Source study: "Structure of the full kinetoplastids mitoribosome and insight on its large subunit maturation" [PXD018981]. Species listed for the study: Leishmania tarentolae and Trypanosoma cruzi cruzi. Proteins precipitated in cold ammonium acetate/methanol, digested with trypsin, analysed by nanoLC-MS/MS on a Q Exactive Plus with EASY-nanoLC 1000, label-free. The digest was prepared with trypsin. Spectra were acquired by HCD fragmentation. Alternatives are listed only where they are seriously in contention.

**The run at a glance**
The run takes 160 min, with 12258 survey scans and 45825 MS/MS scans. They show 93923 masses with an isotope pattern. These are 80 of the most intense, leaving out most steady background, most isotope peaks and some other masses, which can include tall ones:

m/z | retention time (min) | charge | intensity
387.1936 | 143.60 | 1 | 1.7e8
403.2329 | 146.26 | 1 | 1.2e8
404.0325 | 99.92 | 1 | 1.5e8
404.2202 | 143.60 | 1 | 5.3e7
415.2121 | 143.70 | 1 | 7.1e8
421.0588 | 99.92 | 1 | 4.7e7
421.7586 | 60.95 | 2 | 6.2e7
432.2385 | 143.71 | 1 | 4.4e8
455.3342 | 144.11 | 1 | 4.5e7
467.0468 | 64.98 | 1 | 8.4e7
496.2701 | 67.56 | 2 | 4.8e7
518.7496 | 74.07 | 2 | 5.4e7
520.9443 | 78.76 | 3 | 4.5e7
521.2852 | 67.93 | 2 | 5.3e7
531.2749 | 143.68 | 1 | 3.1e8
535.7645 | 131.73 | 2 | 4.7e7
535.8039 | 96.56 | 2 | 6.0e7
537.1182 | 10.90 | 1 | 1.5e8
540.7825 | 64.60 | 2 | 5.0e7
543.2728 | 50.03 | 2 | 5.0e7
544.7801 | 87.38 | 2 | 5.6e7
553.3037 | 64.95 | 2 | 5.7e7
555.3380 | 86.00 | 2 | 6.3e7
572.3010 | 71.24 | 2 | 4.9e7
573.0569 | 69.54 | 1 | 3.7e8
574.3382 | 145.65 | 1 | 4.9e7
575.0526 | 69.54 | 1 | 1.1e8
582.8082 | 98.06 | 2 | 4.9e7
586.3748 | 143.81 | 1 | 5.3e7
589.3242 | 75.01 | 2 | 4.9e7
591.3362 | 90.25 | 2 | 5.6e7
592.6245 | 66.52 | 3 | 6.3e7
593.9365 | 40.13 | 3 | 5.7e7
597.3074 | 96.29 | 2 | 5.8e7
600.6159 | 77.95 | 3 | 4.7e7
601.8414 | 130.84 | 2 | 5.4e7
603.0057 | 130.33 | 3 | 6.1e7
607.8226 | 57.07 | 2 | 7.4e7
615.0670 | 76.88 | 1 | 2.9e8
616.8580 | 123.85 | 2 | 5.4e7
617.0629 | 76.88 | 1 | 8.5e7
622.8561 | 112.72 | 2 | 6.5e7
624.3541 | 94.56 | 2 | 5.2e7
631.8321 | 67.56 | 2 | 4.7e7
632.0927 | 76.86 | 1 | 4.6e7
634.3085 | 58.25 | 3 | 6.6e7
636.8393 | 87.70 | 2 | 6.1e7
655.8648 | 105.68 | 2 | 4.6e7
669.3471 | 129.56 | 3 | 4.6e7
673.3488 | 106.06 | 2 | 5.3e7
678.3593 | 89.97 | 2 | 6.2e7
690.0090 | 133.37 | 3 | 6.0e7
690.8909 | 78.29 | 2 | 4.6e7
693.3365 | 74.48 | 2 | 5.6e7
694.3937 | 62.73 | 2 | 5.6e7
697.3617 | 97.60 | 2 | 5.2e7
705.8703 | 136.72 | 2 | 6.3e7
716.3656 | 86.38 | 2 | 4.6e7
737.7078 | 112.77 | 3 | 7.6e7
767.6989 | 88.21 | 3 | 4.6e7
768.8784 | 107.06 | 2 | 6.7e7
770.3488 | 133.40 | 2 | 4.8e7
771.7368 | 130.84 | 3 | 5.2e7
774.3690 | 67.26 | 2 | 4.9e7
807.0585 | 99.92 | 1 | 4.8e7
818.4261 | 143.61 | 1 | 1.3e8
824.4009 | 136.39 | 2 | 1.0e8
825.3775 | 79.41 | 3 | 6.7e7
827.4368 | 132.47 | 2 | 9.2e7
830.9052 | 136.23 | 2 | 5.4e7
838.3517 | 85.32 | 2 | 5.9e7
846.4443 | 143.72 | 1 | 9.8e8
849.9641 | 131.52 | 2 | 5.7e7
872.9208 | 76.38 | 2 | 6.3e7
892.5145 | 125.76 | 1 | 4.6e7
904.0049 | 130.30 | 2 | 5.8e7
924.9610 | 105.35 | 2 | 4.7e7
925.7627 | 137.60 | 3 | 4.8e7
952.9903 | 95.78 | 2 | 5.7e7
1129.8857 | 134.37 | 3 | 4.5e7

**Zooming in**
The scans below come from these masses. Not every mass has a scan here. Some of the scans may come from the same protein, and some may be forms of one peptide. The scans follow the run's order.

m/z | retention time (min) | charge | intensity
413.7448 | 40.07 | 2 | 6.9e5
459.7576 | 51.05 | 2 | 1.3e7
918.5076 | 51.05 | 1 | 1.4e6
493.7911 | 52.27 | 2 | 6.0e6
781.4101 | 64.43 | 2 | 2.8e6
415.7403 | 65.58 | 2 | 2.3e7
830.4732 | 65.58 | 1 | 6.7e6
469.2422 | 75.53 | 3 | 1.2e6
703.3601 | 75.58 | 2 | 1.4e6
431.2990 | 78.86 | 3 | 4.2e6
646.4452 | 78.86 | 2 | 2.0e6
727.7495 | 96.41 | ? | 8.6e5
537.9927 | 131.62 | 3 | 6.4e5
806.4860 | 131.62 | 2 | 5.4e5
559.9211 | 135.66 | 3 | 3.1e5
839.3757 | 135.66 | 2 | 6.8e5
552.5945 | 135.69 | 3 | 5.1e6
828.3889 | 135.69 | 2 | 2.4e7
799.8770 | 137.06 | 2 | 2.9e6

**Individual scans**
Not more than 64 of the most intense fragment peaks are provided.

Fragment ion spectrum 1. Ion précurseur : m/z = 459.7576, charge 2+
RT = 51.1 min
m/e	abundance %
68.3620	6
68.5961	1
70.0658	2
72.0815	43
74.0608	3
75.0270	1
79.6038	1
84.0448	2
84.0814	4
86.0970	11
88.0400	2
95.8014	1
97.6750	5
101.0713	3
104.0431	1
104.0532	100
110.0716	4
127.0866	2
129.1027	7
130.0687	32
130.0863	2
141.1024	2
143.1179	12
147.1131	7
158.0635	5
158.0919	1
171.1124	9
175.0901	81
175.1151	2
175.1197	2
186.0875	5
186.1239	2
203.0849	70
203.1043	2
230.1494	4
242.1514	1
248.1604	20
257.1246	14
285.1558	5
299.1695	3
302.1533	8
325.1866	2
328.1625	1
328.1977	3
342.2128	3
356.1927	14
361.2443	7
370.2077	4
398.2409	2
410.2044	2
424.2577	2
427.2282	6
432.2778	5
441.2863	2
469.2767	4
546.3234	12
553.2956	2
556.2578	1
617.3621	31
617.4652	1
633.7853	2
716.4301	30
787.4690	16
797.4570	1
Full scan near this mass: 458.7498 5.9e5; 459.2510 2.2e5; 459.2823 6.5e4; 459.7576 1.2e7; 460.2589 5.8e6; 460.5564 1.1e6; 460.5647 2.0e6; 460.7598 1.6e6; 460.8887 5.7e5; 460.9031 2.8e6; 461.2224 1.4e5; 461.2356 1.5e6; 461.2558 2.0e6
Likeliest peptide: MAVANAITK (very strong, 99%)
Interpreted peaks: 72.0815 imm. V; 74.0608 imm. T; 84.0814 imm. K-NH3; 86.0970 imm. L/I; 104.0532 imm. M; 129.1027 y1-H2O; 130.0863 y1-NH3; 143.1179 internal AV-CO; 147.1131 y1; 158.0919 internal AN-CO; 171.1124 internal AV; 175.0901 a2; 186.0875 internal AN; 203.0849 b2; 230.1494 y2-H2O; 242.1514 internal AVA; 248.1604 y2; 257.1246 internal ANA; 285.1558 internal VAN; 299.1695 internal NAI; 302.1533 b3; 356.1927 internal AVAN; 361.2443 y3; 370.2077 internal ANAI; 432.2778 y4; 546.3234 y5; 617.3621 y6; 716.4301 y7; 787.4690 y8

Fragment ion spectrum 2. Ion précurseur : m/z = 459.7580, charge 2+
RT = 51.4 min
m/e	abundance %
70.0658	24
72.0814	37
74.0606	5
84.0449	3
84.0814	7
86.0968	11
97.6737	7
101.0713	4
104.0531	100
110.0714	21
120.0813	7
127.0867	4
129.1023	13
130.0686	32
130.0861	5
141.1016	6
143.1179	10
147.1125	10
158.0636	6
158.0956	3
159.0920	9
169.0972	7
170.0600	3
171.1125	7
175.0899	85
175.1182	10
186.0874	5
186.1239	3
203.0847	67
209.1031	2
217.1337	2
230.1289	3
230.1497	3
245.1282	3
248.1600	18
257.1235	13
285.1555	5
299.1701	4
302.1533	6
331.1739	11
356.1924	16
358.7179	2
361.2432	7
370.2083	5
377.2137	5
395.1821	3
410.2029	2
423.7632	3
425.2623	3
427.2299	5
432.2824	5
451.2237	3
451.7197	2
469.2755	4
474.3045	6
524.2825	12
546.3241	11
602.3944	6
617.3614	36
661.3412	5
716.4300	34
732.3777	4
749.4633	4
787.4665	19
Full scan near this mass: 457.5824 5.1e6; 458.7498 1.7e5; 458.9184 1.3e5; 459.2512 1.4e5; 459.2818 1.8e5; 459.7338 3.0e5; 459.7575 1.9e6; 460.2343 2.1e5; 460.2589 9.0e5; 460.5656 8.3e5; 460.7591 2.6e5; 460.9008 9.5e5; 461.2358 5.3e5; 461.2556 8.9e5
Same precursor as scan 1 and at about the same time. Recurring here: scan 1's y1, y2, y3, y4, y5, y6, y7 and y8.
Likeliest peptide: MAVANAITK (very strong, 99%)
Interpreted peaks: 72.0814 imm. V; 74.0606 imm. T; 84.0814 imm. K-NH3; 86.0968 imm. L/I; 104.0531 imm. M; 129.1023 y1-H2O; 130.0861 y1-NH3; 143.1179 internal AV-CO; 147.1125 y1; 171.1125 internal AV; 175.0899 a2; 186.0874 internal AN; 203.0847 b2; 230.1497 y2-H2O; 248.1600 y2; 257.1235 internal ANA; 285.1555 internal VAN; 299.1701 internal NAI; 302.1533 b3; 356.1924 internal AVAN; 358.7179 y7++; 361.2432 y3; 370.2083 internal ANAI; 432.2824 y4; 546.3241 y5; 617.3614 y6; 716.4300 y7; 787.4665 y8

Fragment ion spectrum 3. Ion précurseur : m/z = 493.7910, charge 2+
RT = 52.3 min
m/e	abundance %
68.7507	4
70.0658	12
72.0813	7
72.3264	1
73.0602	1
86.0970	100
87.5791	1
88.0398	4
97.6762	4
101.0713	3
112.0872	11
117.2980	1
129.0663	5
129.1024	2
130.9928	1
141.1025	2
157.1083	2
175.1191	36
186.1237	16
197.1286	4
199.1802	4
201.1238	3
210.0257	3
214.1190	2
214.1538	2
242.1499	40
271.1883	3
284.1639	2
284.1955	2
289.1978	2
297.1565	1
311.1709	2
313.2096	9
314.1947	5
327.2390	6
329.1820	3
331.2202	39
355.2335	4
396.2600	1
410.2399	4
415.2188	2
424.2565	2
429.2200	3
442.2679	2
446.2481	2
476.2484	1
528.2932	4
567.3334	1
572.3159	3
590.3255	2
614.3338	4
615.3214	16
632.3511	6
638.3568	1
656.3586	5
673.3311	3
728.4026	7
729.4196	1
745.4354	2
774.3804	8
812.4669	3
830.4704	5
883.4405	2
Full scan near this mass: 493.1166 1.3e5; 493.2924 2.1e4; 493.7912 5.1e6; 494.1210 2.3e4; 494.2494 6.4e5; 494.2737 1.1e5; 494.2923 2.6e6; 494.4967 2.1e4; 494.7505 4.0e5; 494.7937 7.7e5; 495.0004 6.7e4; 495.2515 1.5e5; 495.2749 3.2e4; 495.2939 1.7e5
Likeliest peptide: AGLLSVDRR (very strong, 99%)
Interpreted peaks: 72.0813 imm. V; 86.0970 imm. L/I; 88.0398 imm. D; 101.0713 a2; 112.0872 imm. R-NH3; 129.0663 b2; 157.1083 y1-H2O; 175.1191 y1; 201.1238 internal LS; 214.1538 a3; 242.1499 b3; 284.1955 internal GLL; 313.2096 y2-H2O; 314.1947 y2-NH3; 327.2390 a4; 331.2202 y2; 355.2335 b4; 415.2188 internal LSVD; 424.2565 b5-H2O; 429.2200 y3-NH3; 442.2679 b5; 446.2481 y3; 528.2932 y4-NH3; 614.3338 y5-H2O; 615.3214 y5-NH3; 632.3511 y5; 638.3568 b7-H2O; 656.3586 b7; 728.4026 y6-NH3; 745.4354 y6; 812.4669 b8

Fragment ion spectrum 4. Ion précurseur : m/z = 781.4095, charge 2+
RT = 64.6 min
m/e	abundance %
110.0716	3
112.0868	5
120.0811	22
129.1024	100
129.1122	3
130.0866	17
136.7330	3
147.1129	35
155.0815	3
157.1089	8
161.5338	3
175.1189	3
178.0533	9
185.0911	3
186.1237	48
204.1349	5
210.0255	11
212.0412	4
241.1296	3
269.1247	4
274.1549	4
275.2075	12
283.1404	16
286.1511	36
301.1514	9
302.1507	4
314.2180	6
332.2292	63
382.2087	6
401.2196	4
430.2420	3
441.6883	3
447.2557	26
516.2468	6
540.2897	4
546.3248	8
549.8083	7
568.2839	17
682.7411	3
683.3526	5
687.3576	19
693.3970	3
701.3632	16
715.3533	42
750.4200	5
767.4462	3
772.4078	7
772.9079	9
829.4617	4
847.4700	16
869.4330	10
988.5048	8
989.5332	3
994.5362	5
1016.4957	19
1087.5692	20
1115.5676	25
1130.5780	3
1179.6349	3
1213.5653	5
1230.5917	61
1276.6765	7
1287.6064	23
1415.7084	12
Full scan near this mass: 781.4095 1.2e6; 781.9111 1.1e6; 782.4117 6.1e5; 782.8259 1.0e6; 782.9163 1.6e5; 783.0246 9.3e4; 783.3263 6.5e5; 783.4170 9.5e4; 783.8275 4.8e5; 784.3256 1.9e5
Likeliest peptide: REPGQFPGFVDGKK (very strong, 99%)
Interpreted peaks: 112.0868 imm. R-NH3; 120.0811 imm. F; 129.1024 y1-H2O; 129.1122 a1; 130.0866 y1-NH3; 147.1129 y1; 155.0815 internal PG; 186.1237 internal GK; 269.1247 b2-NH3; 275.2075 y2; 283.1404 internal PGQ; 286.1511 b2; 301.1514 internal DGK; 302.1507 internal FPG; 314.2180 y3-H2O; 332.2292 y3; 401.2196 internal PGFV; 447.2557 y4; 516.2468 internal PGFVD; 540.2897 a5; 546.3248 y5; 568.2839 b5; 687.3576 a6; 693.3970 y6; 715.3533 b6; 750.4200 y7; 772.4078 p-H2O++; 772.9079 p-H2O++ 13C; 829.4617 y8-H2O; 847.4700 y8; 869.4330 b8; 988.5048 a9; 994.5362 y9; 1016.4957 b9; 1087.5692 a10; 1115.5676 b10; 1213.5653 b11-NH3; 1230.5917 b11; 1276.6765 y12; 1287.6064 b12; 1415.7084 b13

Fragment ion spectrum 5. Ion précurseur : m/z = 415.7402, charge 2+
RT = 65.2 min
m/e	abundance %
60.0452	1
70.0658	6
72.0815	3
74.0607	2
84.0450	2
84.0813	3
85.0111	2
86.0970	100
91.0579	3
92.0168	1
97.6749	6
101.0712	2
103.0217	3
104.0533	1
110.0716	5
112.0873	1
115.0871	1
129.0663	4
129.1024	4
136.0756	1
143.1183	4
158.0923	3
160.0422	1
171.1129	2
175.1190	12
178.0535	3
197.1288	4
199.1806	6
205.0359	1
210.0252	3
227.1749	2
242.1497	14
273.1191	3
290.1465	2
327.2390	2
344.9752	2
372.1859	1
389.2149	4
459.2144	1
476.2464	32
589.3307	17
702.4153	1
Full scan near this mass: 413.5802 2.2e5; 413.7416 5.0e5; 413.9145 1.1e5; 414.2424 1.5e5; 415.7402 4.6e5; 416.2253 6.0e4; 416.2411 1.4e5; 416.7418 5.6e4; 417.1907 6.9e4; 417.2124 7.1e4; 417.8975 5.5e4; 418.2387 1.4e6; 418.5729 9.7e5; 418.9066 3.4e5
Compared with scan 3, this peptide measures about 156.10 Da lighter. The peaks in common include that scan's b2, b3 and y1. Shifted by that mass: scan 3's y3 to 290.1465 (y2 here), y5 to 476.2464 (y4 here), y6 to 589.3307 (y5 here).
Likeliest peptide: AGLLSVDR (very strong, 99%)
Interpreted peaks: 60.0452 imm. S; 72.0815 imm. V; 86.0970 imm. L/I; 101.0712 a2; 112.0873 imm. R-NH3; 129.0663 b2; 143.1183 internal GL-CO; 158.0923 y1-NH3; 171.1129 internal GL; 175.1190 y1; 199.1806 internal LL-CO; 227.1749 internal LL; 242.1497 b3; 273.1191 y2-NH3; 290.1465 y2; 372.1859 y3-NH3; 389.2149 y3; 476.2464 y4; 589.3307 y5; 702.4153 y6

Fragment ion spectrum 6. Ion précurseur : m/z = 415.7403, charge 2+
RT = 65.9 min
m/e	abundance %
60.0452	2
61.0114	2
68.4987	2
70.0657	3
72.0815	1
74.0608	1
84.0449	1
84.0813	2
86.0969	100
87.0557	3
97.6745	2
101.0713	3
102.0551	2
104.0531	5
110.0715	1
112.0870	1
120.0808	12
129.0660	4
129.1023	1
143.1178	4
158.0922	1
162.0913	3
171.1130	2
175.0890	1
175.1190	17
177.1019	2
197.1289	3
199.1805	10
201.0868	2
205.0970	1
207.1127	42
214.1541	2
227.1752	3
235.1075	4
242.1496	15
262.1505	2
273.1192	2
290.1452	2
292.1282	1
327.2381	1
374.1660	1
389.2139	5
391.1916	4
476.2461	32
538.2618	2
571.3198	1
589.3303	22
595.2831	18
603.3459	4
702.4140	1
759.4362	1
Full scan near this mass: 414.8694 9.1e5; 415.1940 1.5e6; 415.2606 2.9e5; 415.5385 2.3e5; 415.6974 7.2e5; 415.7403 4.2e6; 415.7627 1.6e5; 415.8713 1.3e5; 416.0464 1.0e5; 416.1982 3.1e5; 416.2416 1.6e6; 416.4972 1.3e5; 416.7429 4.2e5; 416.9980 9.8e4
The same precursor as scan 5. The peaks in common include scan 5's b2, b3, y1, y2, y3, y4, y5 and y6.
Likeliest peptide: AGLLSVDR (very strong, 99%)
Interpreted peaks: 60.0452 imm. S; 72.0815 imm. V; 86.0969 imm. L/I; 101.0713 a2; 112.0870 imm. R-NH3; 129.0660 b2; 143.1178 internal GL-CO; 158.0922 y1-NH3; 171.1130 internal GL; 175.1190 y1; 199.1805 internal LL-CO; 214.1541 a3; 227.1752 internal LL; 242.1496 b3; 273.1192 y2-NH3; 290.1452 y2; 389.2139 y3; 476.2461 y4; 571.3198 y5-H2O; 589.3303 y5; 702.4140 y6; 759.4362 y7
Another precursor seems to contribute: SFGFSER, charge 2, m/z 415.19; its peaks: 235.1075 b2; 292.1282 b3; 391.1916 y3; 538.2618 y4; 595.2831 y5

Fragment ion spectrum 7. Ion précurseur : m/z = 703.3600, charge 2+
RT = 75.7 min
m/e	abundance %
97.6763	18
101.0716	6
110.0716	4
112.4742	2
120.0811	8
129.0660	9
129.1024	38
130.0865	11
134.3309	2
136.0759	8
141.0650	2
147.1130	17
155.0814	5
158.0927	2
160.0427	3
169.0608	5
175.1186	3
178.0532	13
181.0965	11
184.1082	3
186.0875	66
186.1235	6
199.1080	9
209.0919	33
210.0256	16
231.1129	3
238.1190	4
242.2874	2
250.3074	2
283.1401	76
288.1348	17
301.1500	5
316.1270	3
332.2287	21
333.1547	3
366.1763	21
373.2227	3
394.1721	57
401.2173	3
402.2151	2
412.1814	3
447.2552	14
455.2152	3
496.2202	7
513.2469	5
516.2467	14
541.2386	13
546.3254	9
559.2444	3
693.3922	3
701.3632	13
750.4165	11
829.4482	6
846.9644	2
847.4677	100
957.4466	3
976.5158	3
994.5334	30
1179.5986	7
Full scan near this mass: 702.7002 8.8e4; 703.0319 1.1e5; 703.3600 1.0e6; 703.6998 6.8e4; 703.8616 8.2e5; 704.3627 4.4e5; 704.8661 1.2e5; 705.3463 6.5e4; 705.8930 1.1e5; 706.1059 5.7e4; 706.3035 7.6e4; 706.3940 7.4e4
Against scan 4, the neutral mass is about 156.10 Da lighter. Shared peaks include scan 4's y1, y3, y4, y5, y6, y7, y8 and y9. Shifted by that mass: scan 4's b5 to 412.1814 (b4 here), b6 to 559.2444 (b5 here).
Likeliest peptide: EPGQFPGFVDGKK (very strong, 99%)
Interpreted peaks: 101.0716 imm. Q; 120.0811 imm. F; 129.1024 y1-H2O; 130.0865 y1-NH3; 147.1130 y1; 155.0814 internal PG; 158.0927 internal GQ-CO; 186.0875 internal GQ; 186.1235 internal GK; 199.1080 a2; 209.0919 b2-H2O; 283.1401 internal PGQ; 301.1500 internal DGK; 332.2287 y3; 333.1547 internal GQF; 394.1721 b4-H2O; 401.2173 internal PGFV; 412.1814 b4; 447.2552 y4; 516.2467 internal PGFVD; 541.2386 b5-H2O; 546.3254 y5; 559.2444 b5; 693.3922 y6; 750.4165 y7; 829.4482 y8-H2O; 847.4677 y8; 976.5158 y9-H2O; 994.5334 y9; 1179.5986 y11

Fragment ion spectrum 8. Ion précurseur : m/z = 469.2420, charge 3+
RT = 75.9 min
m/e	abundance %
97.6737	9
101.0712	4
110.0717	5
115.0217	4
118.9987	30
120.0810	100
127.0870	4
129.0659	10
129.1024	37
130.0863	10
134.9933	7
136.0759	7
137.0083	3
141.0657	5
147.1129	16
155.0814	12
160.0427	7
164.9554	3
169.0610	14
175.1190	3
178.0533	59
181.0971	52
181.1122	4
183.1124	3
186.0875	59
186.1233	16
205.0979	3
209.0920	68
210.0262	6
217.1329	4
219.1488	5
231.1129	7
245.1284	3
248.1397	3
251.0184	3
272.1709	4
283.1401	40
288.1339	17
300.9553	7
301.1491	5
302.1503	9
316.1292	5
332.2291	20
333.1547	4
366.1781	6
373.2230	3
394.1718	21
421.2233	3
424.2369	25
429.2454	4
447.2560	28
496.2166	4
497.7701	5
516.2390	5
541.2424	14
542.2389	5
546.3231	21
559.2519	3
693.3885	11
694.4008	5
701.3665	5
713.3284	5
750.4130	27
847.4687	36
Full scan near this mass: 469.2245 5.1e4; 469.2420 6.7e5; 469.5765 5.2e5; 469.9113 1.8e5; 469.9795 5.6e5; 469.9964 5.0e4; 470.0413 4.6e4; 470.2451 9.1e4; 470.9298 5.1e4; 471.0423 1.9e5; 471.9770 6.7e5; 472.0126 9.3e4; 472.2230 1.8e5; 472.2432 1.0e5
Same neutral mass as scan 7, at another charge and at about the same time. Recurring here: scan 7's b5, y1, y3, y4, y5, y6, y7 and y8.
Likeliest peptide: EPGQFPGFVDGKK (very strong, 99%)
Interpreted peaks: 101.0712 imm. Q; 120.0810 imm. F; 127.0870 internal PG-CO; 129.1024 y1-H2O; 130.0863 y1-NH3; 147.1129 y1; 155.0814 internal PG; 186.0875 internal GQ; 186.1233 internal GK; 205.0979 internal GF; 209.0920 b2-H2O; 217.1329 internal FP-CO; 245.1284 internal FP; 283.1401 internal PGQ; 301.1491 internal DGK; 302.1503 internal FPG; 332.2291 y3; 333.1547 internal GQF; 394.1718 b4-H2O; 424.2369 y8++; 429.2454 y4-H2O; 447.2560 y4; 497.7701 y9++; 541.2424 b5-H2O; 546.3231 y5; 559.2519 b5; 693.3885 y6; 713.3284 b7; 750.4130 y7; 847.4687 y8

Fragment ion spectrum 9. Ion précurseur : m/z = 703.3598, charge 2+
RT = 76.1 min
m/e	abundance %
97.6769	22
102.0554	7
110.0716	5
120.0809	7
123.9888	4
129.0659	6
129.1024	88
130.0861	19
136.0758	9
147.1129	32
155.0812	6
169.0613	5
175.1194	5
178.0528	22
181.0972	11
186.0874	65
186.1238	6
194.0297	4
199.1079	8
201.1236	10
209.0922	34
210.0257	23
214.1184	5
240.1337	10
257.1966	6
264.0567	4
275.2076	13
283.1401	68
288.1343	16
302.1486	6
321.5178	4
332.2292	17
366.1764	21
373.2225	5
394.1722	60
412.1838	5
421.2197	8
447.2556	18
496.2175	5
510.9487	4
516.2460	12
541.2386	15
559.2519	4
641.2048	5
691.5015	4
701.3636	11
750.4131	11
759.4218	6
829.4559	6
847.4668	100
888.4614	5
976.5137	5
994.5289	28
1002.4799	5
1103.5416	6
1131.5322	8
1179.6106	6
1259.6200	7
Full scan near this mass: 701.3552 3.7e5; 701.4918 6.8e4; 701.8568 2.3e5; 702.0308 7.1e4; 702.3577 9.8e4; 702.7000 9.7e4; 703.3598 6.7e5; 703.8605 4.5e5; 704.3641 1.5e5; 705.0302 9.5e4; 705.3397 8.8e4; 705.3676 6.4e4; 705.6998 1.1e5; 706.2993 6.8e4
The same precursor as scan 7 and at about the same time. Recurring here: scan 7's b5, y1, y3, y4, y7, y8, y9 and y11.
Likeliest peptide: EPGQFPGFVDGKK (very strong, 99%)
Interpreted peaks: 102.0554 a1; 120.0809 imm. F; 129.1024 y1-H2O; 130.0861 y1-NH3; 147.1129 y1; 155.0812 internal PG; 186.0874 internal GQ; 186.1238 internal GK; 199.1079 a2; 209.0922 b2-H2O; 257.1966 y2-H2O; 275.2076 y2; 283.1401 internal PGQ; 302.1486 internal FPG; 332.2292 y3; 394.1722 b4-H2O; 412.1838 b4; 447.2556 y4; 516.2460 internal PGFVD; 541.2386 b5-H2O; 559.2519 b5; 750.4131 y7; 829.4559 y8-H2O; 847.4668 y8; 994.5289 y9; 1179.6106 y11

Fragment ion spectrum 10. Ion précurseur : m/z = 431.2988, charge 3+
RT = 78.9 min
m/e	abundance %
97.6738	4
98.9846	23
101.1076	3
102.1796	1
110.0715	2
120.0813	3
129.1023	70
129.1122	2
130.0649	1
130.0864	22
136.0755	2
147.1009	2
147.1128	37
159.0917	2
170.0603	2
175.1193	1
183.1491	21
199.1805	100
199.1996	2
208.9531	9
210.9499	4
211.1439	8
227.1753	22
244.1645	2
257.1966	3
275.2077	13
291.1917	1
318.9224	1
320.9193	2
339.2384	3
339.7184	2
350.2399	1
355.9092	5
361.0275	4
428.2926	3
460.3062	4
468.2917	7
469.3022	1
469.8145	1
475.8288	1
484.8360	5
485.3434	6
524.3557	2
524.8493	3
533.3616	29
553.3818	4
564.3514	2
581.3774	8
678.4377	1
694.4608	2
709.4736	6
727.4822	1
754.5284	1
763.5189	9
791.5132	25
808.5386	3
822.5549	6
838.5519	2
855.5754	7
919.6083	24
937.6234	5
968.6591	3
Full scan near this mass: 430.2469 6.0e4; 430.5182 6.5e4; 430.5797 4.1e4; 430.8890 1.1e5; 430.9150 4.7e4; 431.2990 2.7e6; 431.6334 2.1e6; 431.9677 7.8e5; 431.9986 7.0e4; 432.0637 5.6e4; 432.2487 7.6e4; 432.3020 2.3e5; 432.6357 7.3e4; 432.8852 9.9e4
Likeliest peptide: LLPLTRIPLKK (very strong, 99%)
Interpreted peaks: 101.1076 imm. K; 129.1023 y1-H2O; 129.1122 imm. R; 130.0864 y1-NH3; 147.1128 y1; 183.1491 internal LP-CO; 199.1805 a2; 211.1439 internal LP; 227.1753 b2; 257.1966 y2-H2O; 275.2077 y2; 339.2384 internal PLK; 355.9092 y9+++; 428.2926 y7++; 468.2917 internal PLTR; 475.8288 y8-H2O++; 484.8360 y8++; 485.3434 y4; 524.3557 y9-H2O++; 524.8493 y9-NH3++; 533.3616 y9++; 581.3774 internal PLTRI; 694.4608 b6; 754.5284 y6; 838.5519 y7-NH3; 855.5754 y7; 968.6591 y8

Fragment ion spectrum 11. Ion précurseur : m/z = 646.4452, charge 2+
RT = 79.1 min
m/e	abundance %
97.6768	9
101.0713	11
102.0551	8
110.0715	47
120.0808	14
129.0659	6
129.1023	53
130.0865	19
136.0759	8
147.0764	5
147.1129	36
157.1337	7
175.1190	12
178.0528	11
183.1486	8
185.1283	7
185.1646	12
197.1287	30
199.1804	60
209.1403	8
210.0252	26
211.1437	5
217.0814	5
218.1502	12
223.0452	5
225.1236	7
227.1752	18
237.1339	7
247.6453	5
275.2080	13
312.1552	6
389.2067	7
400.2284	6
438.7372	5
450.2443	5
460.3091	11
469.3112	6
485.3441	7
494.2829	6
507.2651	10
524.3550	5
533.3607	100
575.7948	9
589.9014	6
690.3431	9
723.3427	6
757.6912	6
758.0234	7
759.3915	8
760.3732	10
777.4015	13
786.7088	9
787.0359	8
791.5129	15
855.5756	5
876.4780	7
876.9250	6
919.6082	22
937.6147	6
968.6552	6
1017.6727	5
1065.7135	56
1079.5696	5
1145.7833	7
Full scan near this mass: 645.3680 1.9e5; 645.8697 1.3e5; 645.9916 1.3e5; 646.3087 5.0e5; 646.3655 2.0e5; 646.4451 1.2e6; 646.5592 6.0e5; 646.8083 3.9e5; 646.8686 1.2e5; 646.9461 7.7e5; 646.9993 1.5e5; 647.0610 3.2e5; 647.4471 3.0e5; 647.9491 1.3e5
The same neutral mass as scan 10, in a different charge state and at about the same time. The peaks in common include that scan's b2, y1, y2, y4, y7, y8 and y9++.
Likeliest peptide: LLPLTRIPLKK (very strong, 99%)
Interpreted peaks: 129.1023 y1-H2O; 130.0865 y1-NH3; 147.1129 y1; 199.1804 a2; 227.1752 b2; 275.2080 y2; 485.3441 y4; 524.3550 y9-H2O++; 533.3607 y9++; 589.9014 y10++; 855.5756 y7; 968.6552 y8; 1017.6727 b9; 1065.7135 y9; 1145.7833 b10

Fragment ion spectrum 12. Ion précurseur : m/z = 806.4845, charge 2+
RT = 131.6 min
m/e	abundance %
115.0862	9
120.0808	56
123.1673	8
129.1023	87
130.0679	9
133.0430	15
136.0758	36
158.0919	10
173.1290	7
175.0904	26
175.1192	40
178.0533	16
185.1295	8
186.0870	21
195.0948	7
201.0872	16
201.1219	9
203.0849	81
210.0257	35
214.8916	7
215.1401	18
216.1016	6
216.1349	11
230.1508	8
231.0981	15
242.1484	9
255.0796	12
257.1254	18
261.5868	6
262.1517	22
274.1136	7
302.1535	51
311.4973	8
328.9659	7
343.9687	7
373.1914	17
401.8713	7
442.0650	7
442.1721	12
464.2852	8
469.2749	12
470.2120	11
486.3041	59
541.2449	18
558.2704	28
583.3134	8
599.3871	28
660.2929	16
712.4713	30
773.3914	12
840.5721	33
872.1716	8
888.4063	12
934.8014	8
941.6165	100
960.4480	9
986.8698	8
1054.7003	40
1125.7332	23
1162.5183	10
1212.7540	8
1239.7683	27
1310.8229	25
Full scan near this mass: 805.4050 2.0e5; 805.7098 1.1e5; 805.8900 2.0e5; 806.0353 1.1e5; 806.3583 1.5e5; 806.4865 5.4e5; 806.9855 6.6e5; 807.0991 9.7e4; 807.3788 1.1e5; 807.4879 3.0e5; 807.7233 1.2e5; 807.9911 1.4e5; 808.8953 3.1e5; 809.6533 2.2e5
Against scan 2, the neutral mass is about 693.45 Da heavier. The peaks in common include scan 2's b2 and b3. Shifted by that mass: that scan's y1 to 840.5721 (y7 here), y2 to 941.6165 (y8 here), y3 to 1054.7003 (y9 here), y4 to 1125.7332 (y10 here), y5 to 1239.7683 (y11 here).
Likeliest peptide: MAVANAITKLLPLTR (very strong, 99%)
Interpreted peaks: 158.0919 y1-NH3; 175.0904 a2; 175.1192 y1; 185.1295 internal AI; 186.0870 internal AN; 203.0849 b2; 215.1401 internal IT; 230.1508 internal TK; 242.1484 internal AVA; 257.1254 internal ANA; 302.1535 b3; 373.1914 b4; 469.2749 y4-NH3; 470.2120 b5-NH3; 486.3041 y4; 541.2449 b6-NH3; 558.2704 b6; 599.3871 y5; 712.4713 y6; 840.5721 y7; 941.6165 y8; 1054.7003 y9; 1125.7332 y10; 1239.7683 y11; 1310.8229 y12

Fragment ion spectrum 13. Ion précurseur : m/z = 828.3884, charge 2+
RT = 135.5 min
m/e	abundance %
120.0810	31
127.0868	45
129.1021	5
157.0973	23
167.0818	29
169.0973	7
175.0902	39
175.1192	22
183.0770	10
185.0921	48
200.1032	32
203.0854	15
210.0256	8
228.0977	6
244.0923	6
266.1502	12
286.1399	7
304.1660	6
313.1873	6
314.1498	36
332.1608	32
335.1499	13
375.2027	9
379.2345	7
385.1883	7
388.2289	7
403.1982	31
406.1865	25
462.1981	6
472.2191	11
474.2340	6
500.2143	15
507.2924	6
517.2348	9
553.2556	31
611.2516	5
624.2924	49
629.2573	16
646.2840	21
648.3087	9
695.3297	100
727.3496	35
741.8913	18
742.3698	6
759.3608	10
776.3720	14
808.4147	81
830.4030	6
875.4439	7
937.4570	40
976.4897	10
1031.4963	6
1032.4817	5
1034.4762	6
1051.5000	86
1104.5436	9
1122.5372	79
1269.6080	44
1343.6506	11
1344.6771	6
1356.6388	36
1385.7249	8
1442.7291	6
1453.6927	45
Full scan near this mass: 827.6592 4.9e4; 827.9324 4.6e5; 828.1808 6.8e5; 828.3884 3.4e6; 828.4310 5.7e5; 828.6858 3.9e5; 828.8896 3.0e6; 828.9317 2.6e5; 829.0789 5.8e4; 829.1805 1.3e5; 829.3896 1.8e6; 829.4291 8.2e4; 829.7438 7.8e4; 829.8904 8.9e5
Likeliest peptide: AMPSFANEIAAFAC(+57.02)R (very strong, 99%)
Interpreted peaks: 120.0810 imm. F; 157.0973 internal PS-CO; 167.0818 internal PS-H2O; 175.0902 a2; 175.1192 y1; 185.0921 internal PS; 203.0854 b2; 244.0923 internal NE; 314.1498 internal PSF-H2O; 332.1608 internal PSF; 335.1499 y2; 403.1982 internal PSFA; 406.1865 y3; 462.1981 internal FANE; 553.2556 y4; 624.2924 y5; 646.2840 internal PSFANE; 695.3297 y6; 727.3496 y13++; 808.4147 y7; 937.4570 y8; 1032.4817 b10; 1034.4762 y9-NH3; 1051.5000 y9; 1122.5372 y10; 1269.6080 y11; 1356.6388 y12; 1453.6927 y13

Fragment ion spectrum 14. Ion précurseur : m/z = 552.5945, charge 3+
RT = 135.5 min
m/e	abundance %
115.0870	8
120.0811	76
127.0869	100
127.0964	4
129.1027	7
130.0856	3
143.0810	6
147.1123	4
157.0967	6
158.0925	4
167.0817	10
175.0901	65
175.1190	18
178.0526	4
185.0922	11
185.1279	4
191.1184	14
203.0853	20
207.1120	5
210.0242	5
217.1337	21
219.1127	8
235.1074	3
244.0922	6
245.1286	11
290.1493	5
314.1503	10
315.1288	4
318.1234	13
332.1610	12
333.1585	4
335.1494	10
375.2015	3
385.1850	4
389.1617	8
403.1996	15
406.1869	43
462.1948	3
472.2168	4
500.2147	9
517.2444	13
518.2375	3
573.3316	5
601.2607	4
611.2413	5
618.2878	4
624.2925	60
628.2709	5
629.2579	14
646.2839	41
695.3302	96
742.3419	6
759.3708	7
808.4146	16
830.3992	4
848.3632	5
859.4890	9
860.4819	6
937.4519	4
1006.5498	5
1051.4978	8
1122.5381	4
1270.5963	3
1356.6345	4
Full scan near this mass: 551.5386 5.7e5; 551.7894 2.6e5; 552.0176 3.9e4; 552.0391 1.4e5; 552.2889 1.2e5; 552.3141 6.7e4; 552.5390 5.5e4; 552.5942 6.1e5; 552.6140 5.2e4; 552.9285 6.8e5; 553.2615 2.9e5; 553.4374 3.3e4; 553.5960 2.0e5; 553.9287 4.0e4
Same neutral mass as scan 13, at another charge and at about the same time. Shared peaks include that scan's y3, y5, y6, y7, y8, y9, y10 and y12.
Likeliest peptide: AMPSFANEIAAFAC(+57.02)R (very strong, 99%)
Interpreted peaks: 115.0870 internal AA-CO; 120.0811 imm. F; 143.0810 internal AA; 157.0967 internal PS-CO; 158.0925 y1-NH3; 167.0817 internal PS-H2O; 175.0901 a2; 175.1190 y1; 185.0922 internal PS; 185.1279 internal IA; 191.1184 internal FA-CO; 203.0853 b2; 207.1120 internal SF-CO; 219.1127 internal FA; 235.1074 internal SF; 244.0922 internal NE; 290.1493 internal AAF; 314.1503 internal PSF-H2O; 315.1288 internal ANE; 318.1234 y2-NH3; 332.1610 internal PSF; 333.1585 internal FAN; 335.1494 y2; 389.1617 y3-NH3; 403.1996 internal PSFA; 406.1869 y3; 462.1948 internal FANE; 517.2444 y9-H2O++; 624.2925 y5; 646.2839 internal PSFANE; 695.3302 y6; 808.4146 y7; 848.3632 b8; 937.4519 y8; 1051.4978 y9; 1122.5381 y10; 1356.6345 y12

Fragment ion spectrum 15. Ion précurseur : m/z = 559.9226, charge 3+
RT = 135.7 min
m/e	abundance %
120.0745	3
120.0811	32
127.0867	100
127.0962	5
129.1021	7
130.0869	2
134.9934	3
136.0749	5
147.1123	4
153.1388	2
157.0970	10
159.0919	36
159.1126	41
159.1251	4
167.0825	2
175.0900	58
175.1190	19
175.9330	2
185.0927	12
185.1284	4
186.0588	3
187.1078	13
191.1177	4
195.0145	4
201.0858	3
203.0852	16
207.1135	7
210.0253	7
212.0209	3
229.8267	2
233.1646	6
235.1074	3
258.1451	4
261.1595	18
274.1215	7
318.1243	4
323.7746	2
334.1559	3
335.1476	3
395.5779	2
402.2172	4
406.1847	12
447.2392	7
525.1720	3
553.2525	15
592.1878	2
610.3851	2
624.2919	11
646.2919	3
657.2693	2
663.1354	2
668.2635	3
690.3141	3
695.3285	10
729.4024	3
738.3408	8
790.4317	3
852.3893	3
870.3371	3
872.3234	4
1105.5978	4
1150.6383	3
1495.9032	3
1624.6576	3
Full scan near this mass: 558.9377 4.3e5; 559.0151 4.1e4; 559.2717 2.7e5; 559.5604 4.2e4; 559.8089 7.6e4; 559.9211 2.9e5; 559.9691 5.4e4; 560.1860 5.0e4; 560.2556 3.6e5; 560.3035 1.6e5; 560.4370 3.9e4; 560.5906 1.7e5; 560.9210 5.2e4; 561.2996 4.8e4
Compared with scan 13, this peptide measures about 21.98 Da heavier. The peaks in common include scan 13's b2, y1, y2, y3, y4, y5 and y6. Moved by the same mass, divided by the ion's charge: that scan's y13++ to 738.3408.
Likeliest peptide: AMPSFANEIAAFAC(+57.02)R plus a sodium ion in place of a proton (+21.982 Da), site not determined (strong, 90%)
Interpreted peaks: 120.0811 imm. F; 175.0900 a2; 175.1190 y1; 203.0852 b2; 318.1243 y2-NH3; 335.1476 y2; 406.1847 y3; 553.2525 y4; 624.2919 y5; 646.2919 y11++; 668.2635 internal PSFANE(+21.98); 695.3285 y6; 738.3408 y13++; 870.3371 b8

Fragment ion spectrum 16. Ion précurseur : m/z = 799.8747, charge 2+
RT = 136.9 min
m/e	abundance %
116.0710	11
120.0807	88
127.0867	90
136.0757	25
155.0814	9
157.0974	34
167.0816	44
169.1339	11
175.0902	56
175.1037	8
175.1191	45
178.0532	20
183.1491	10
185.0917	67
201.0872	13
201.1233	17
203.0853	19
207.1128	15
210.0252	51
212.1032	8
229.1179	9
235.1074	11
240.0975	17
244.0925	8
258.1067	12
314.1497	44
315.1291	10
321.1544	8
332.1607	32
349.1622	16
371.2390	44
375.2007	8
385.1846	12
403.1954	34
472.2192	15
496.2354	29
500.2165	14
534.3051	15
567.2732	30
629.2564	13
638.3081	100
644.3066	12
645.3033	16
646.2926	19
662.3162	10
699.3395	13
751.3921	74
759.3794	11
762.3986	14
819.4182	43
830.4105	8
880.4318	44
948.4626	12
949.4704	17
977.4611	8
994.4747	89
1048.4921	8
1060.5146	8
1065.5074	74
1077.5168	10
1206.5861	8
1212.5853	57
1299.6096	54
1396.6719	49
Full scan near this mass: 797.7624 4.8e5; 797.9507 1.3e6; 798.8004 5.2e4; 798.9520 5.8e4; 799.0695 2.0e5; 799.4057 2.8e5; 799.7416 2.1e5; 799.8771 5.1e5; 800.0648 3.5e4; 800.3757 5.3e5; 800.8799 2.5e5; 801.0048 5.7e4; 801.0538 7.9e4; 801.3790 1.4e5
Compared with scan 14, this peptide measures about 57.03 Da lighter. The peaks in common include that scan's b2 and y1. Moved by the same mass: that scan's y3 to 349.1622, y5 to 567.2732, y6 to 638.3081, y7 to 751.3921, y8 to 880.4318.
Likeliest peptide: AMPSFANEIAAFACR (very strong, 99%)
Interpreted peaks: 120.0807 imm. F; 157.0974 internal PS-CO; 167.0816 internal PS-H2O; 175.0902 a2; 175.1191 y1; 185.0917 internal PS; 203.0853 b2; 207.1128 internal SF-CO; 235.1074 internal SF; 244.0925 internal NE; 314.1497 internal PSF-H2O; 315.1291 internal ANE; 332.1607 internal PSF; 349.1622 y3; 403.1954 internal PSFA; 496.2354 y4; 567.2732 y5; 638.3081 y6; 751.3921 y7; 880.4318 y8; 977.4611 y9-NH3; 994.4747 y9; 1048.4921 y10-NH3; 1065.5074 y10; 1212.5853 y11; 1299.6096 y12; 1396.6719 y13

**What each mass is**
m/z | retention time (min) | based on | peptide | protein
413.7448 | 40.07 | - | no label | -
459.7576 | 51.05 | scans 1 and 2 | MAVANAITK | Ribosomal protein S9 (A0A640KID9)
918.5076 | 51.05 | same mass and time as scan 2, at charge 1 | MAVANAITK | Ribosomal protein S9 (A0A640KID9)
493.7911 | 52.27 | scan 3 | AGLLSVDRR | Ribosomal protein S9 (A0A640KID9)
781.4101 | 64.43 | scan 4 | REPGQFPGFVDGKK | Ribosomal protein S9 (A0A640KID9)
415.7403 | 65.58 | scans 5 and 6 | AGLLSVDR | Ribosomal protein S9 (A0A640KID9)
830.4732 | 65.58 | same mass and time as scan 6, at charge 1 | AGLLSVDR | Ribosomal protein S9 (A0A640KID9)
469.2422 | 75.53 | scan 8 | EPGQFPGFVDGKK | Ribosomal protein S9 (A0A640KID9)
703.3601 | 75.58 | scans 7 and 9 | EPGQFPGFVDGKK | Ribosomal protein S9 (A0A640KID9)
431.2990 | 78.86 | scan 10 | LLPLTRIPLKK | Ribosomal protein S9 (A0A640KID9)
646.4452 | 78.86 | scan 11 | LLPLTRIPLKK | Ribosomal protein S9 (A0A640KID9)
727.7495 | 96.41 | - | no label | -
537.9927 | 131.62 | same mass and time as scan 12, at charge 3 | MAVANAITKLLPLTR | Ribosomal protein S9 (A0A640KID9)
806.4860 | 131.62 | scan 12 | MAVANAITKLLPLTR | Ribosomal protein S9 (A0A640KID9)
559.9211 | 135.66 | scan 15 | AMPSFANEIAAFAC(+57.02)R, carrying a sodium ion in place of a proton (+21.982 Da) at an undetermined site | Ribosomal protein S9 (A0A640KID9)
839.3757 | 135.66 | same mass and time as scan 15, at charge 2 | AMPSFANEIAAFAC(+57.02)R and a sodium ion in place of a proton (+21.982 Da), position not fixed by the fragments | Ribosomal protein S9 (A0A640KID9)
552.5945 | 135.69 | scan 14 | AMPSFANEIAAFAC(+57.02)R | Ribosomal protein S9 (A0A640KID9)
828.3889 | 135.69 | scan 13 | AMPSFANEIAAFAC(+57.02)R | Ribosomal protein S9 (A0A640KID9)
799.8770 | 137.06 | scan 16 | AMPSFANEIAAFACR | Ribosomal protein S9 (A0A640KID9)

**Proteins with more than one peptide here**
- Scans 1, 2, 3, 4, 5, 6, 7, 8, 9, 10, 11, 12, 13, 14, 15 and 16: 8 peptides of Ribosomal protein S9 (LtaPh_2314400, A0A640KID9). These scans cover residues 376-433 of its 441 residues.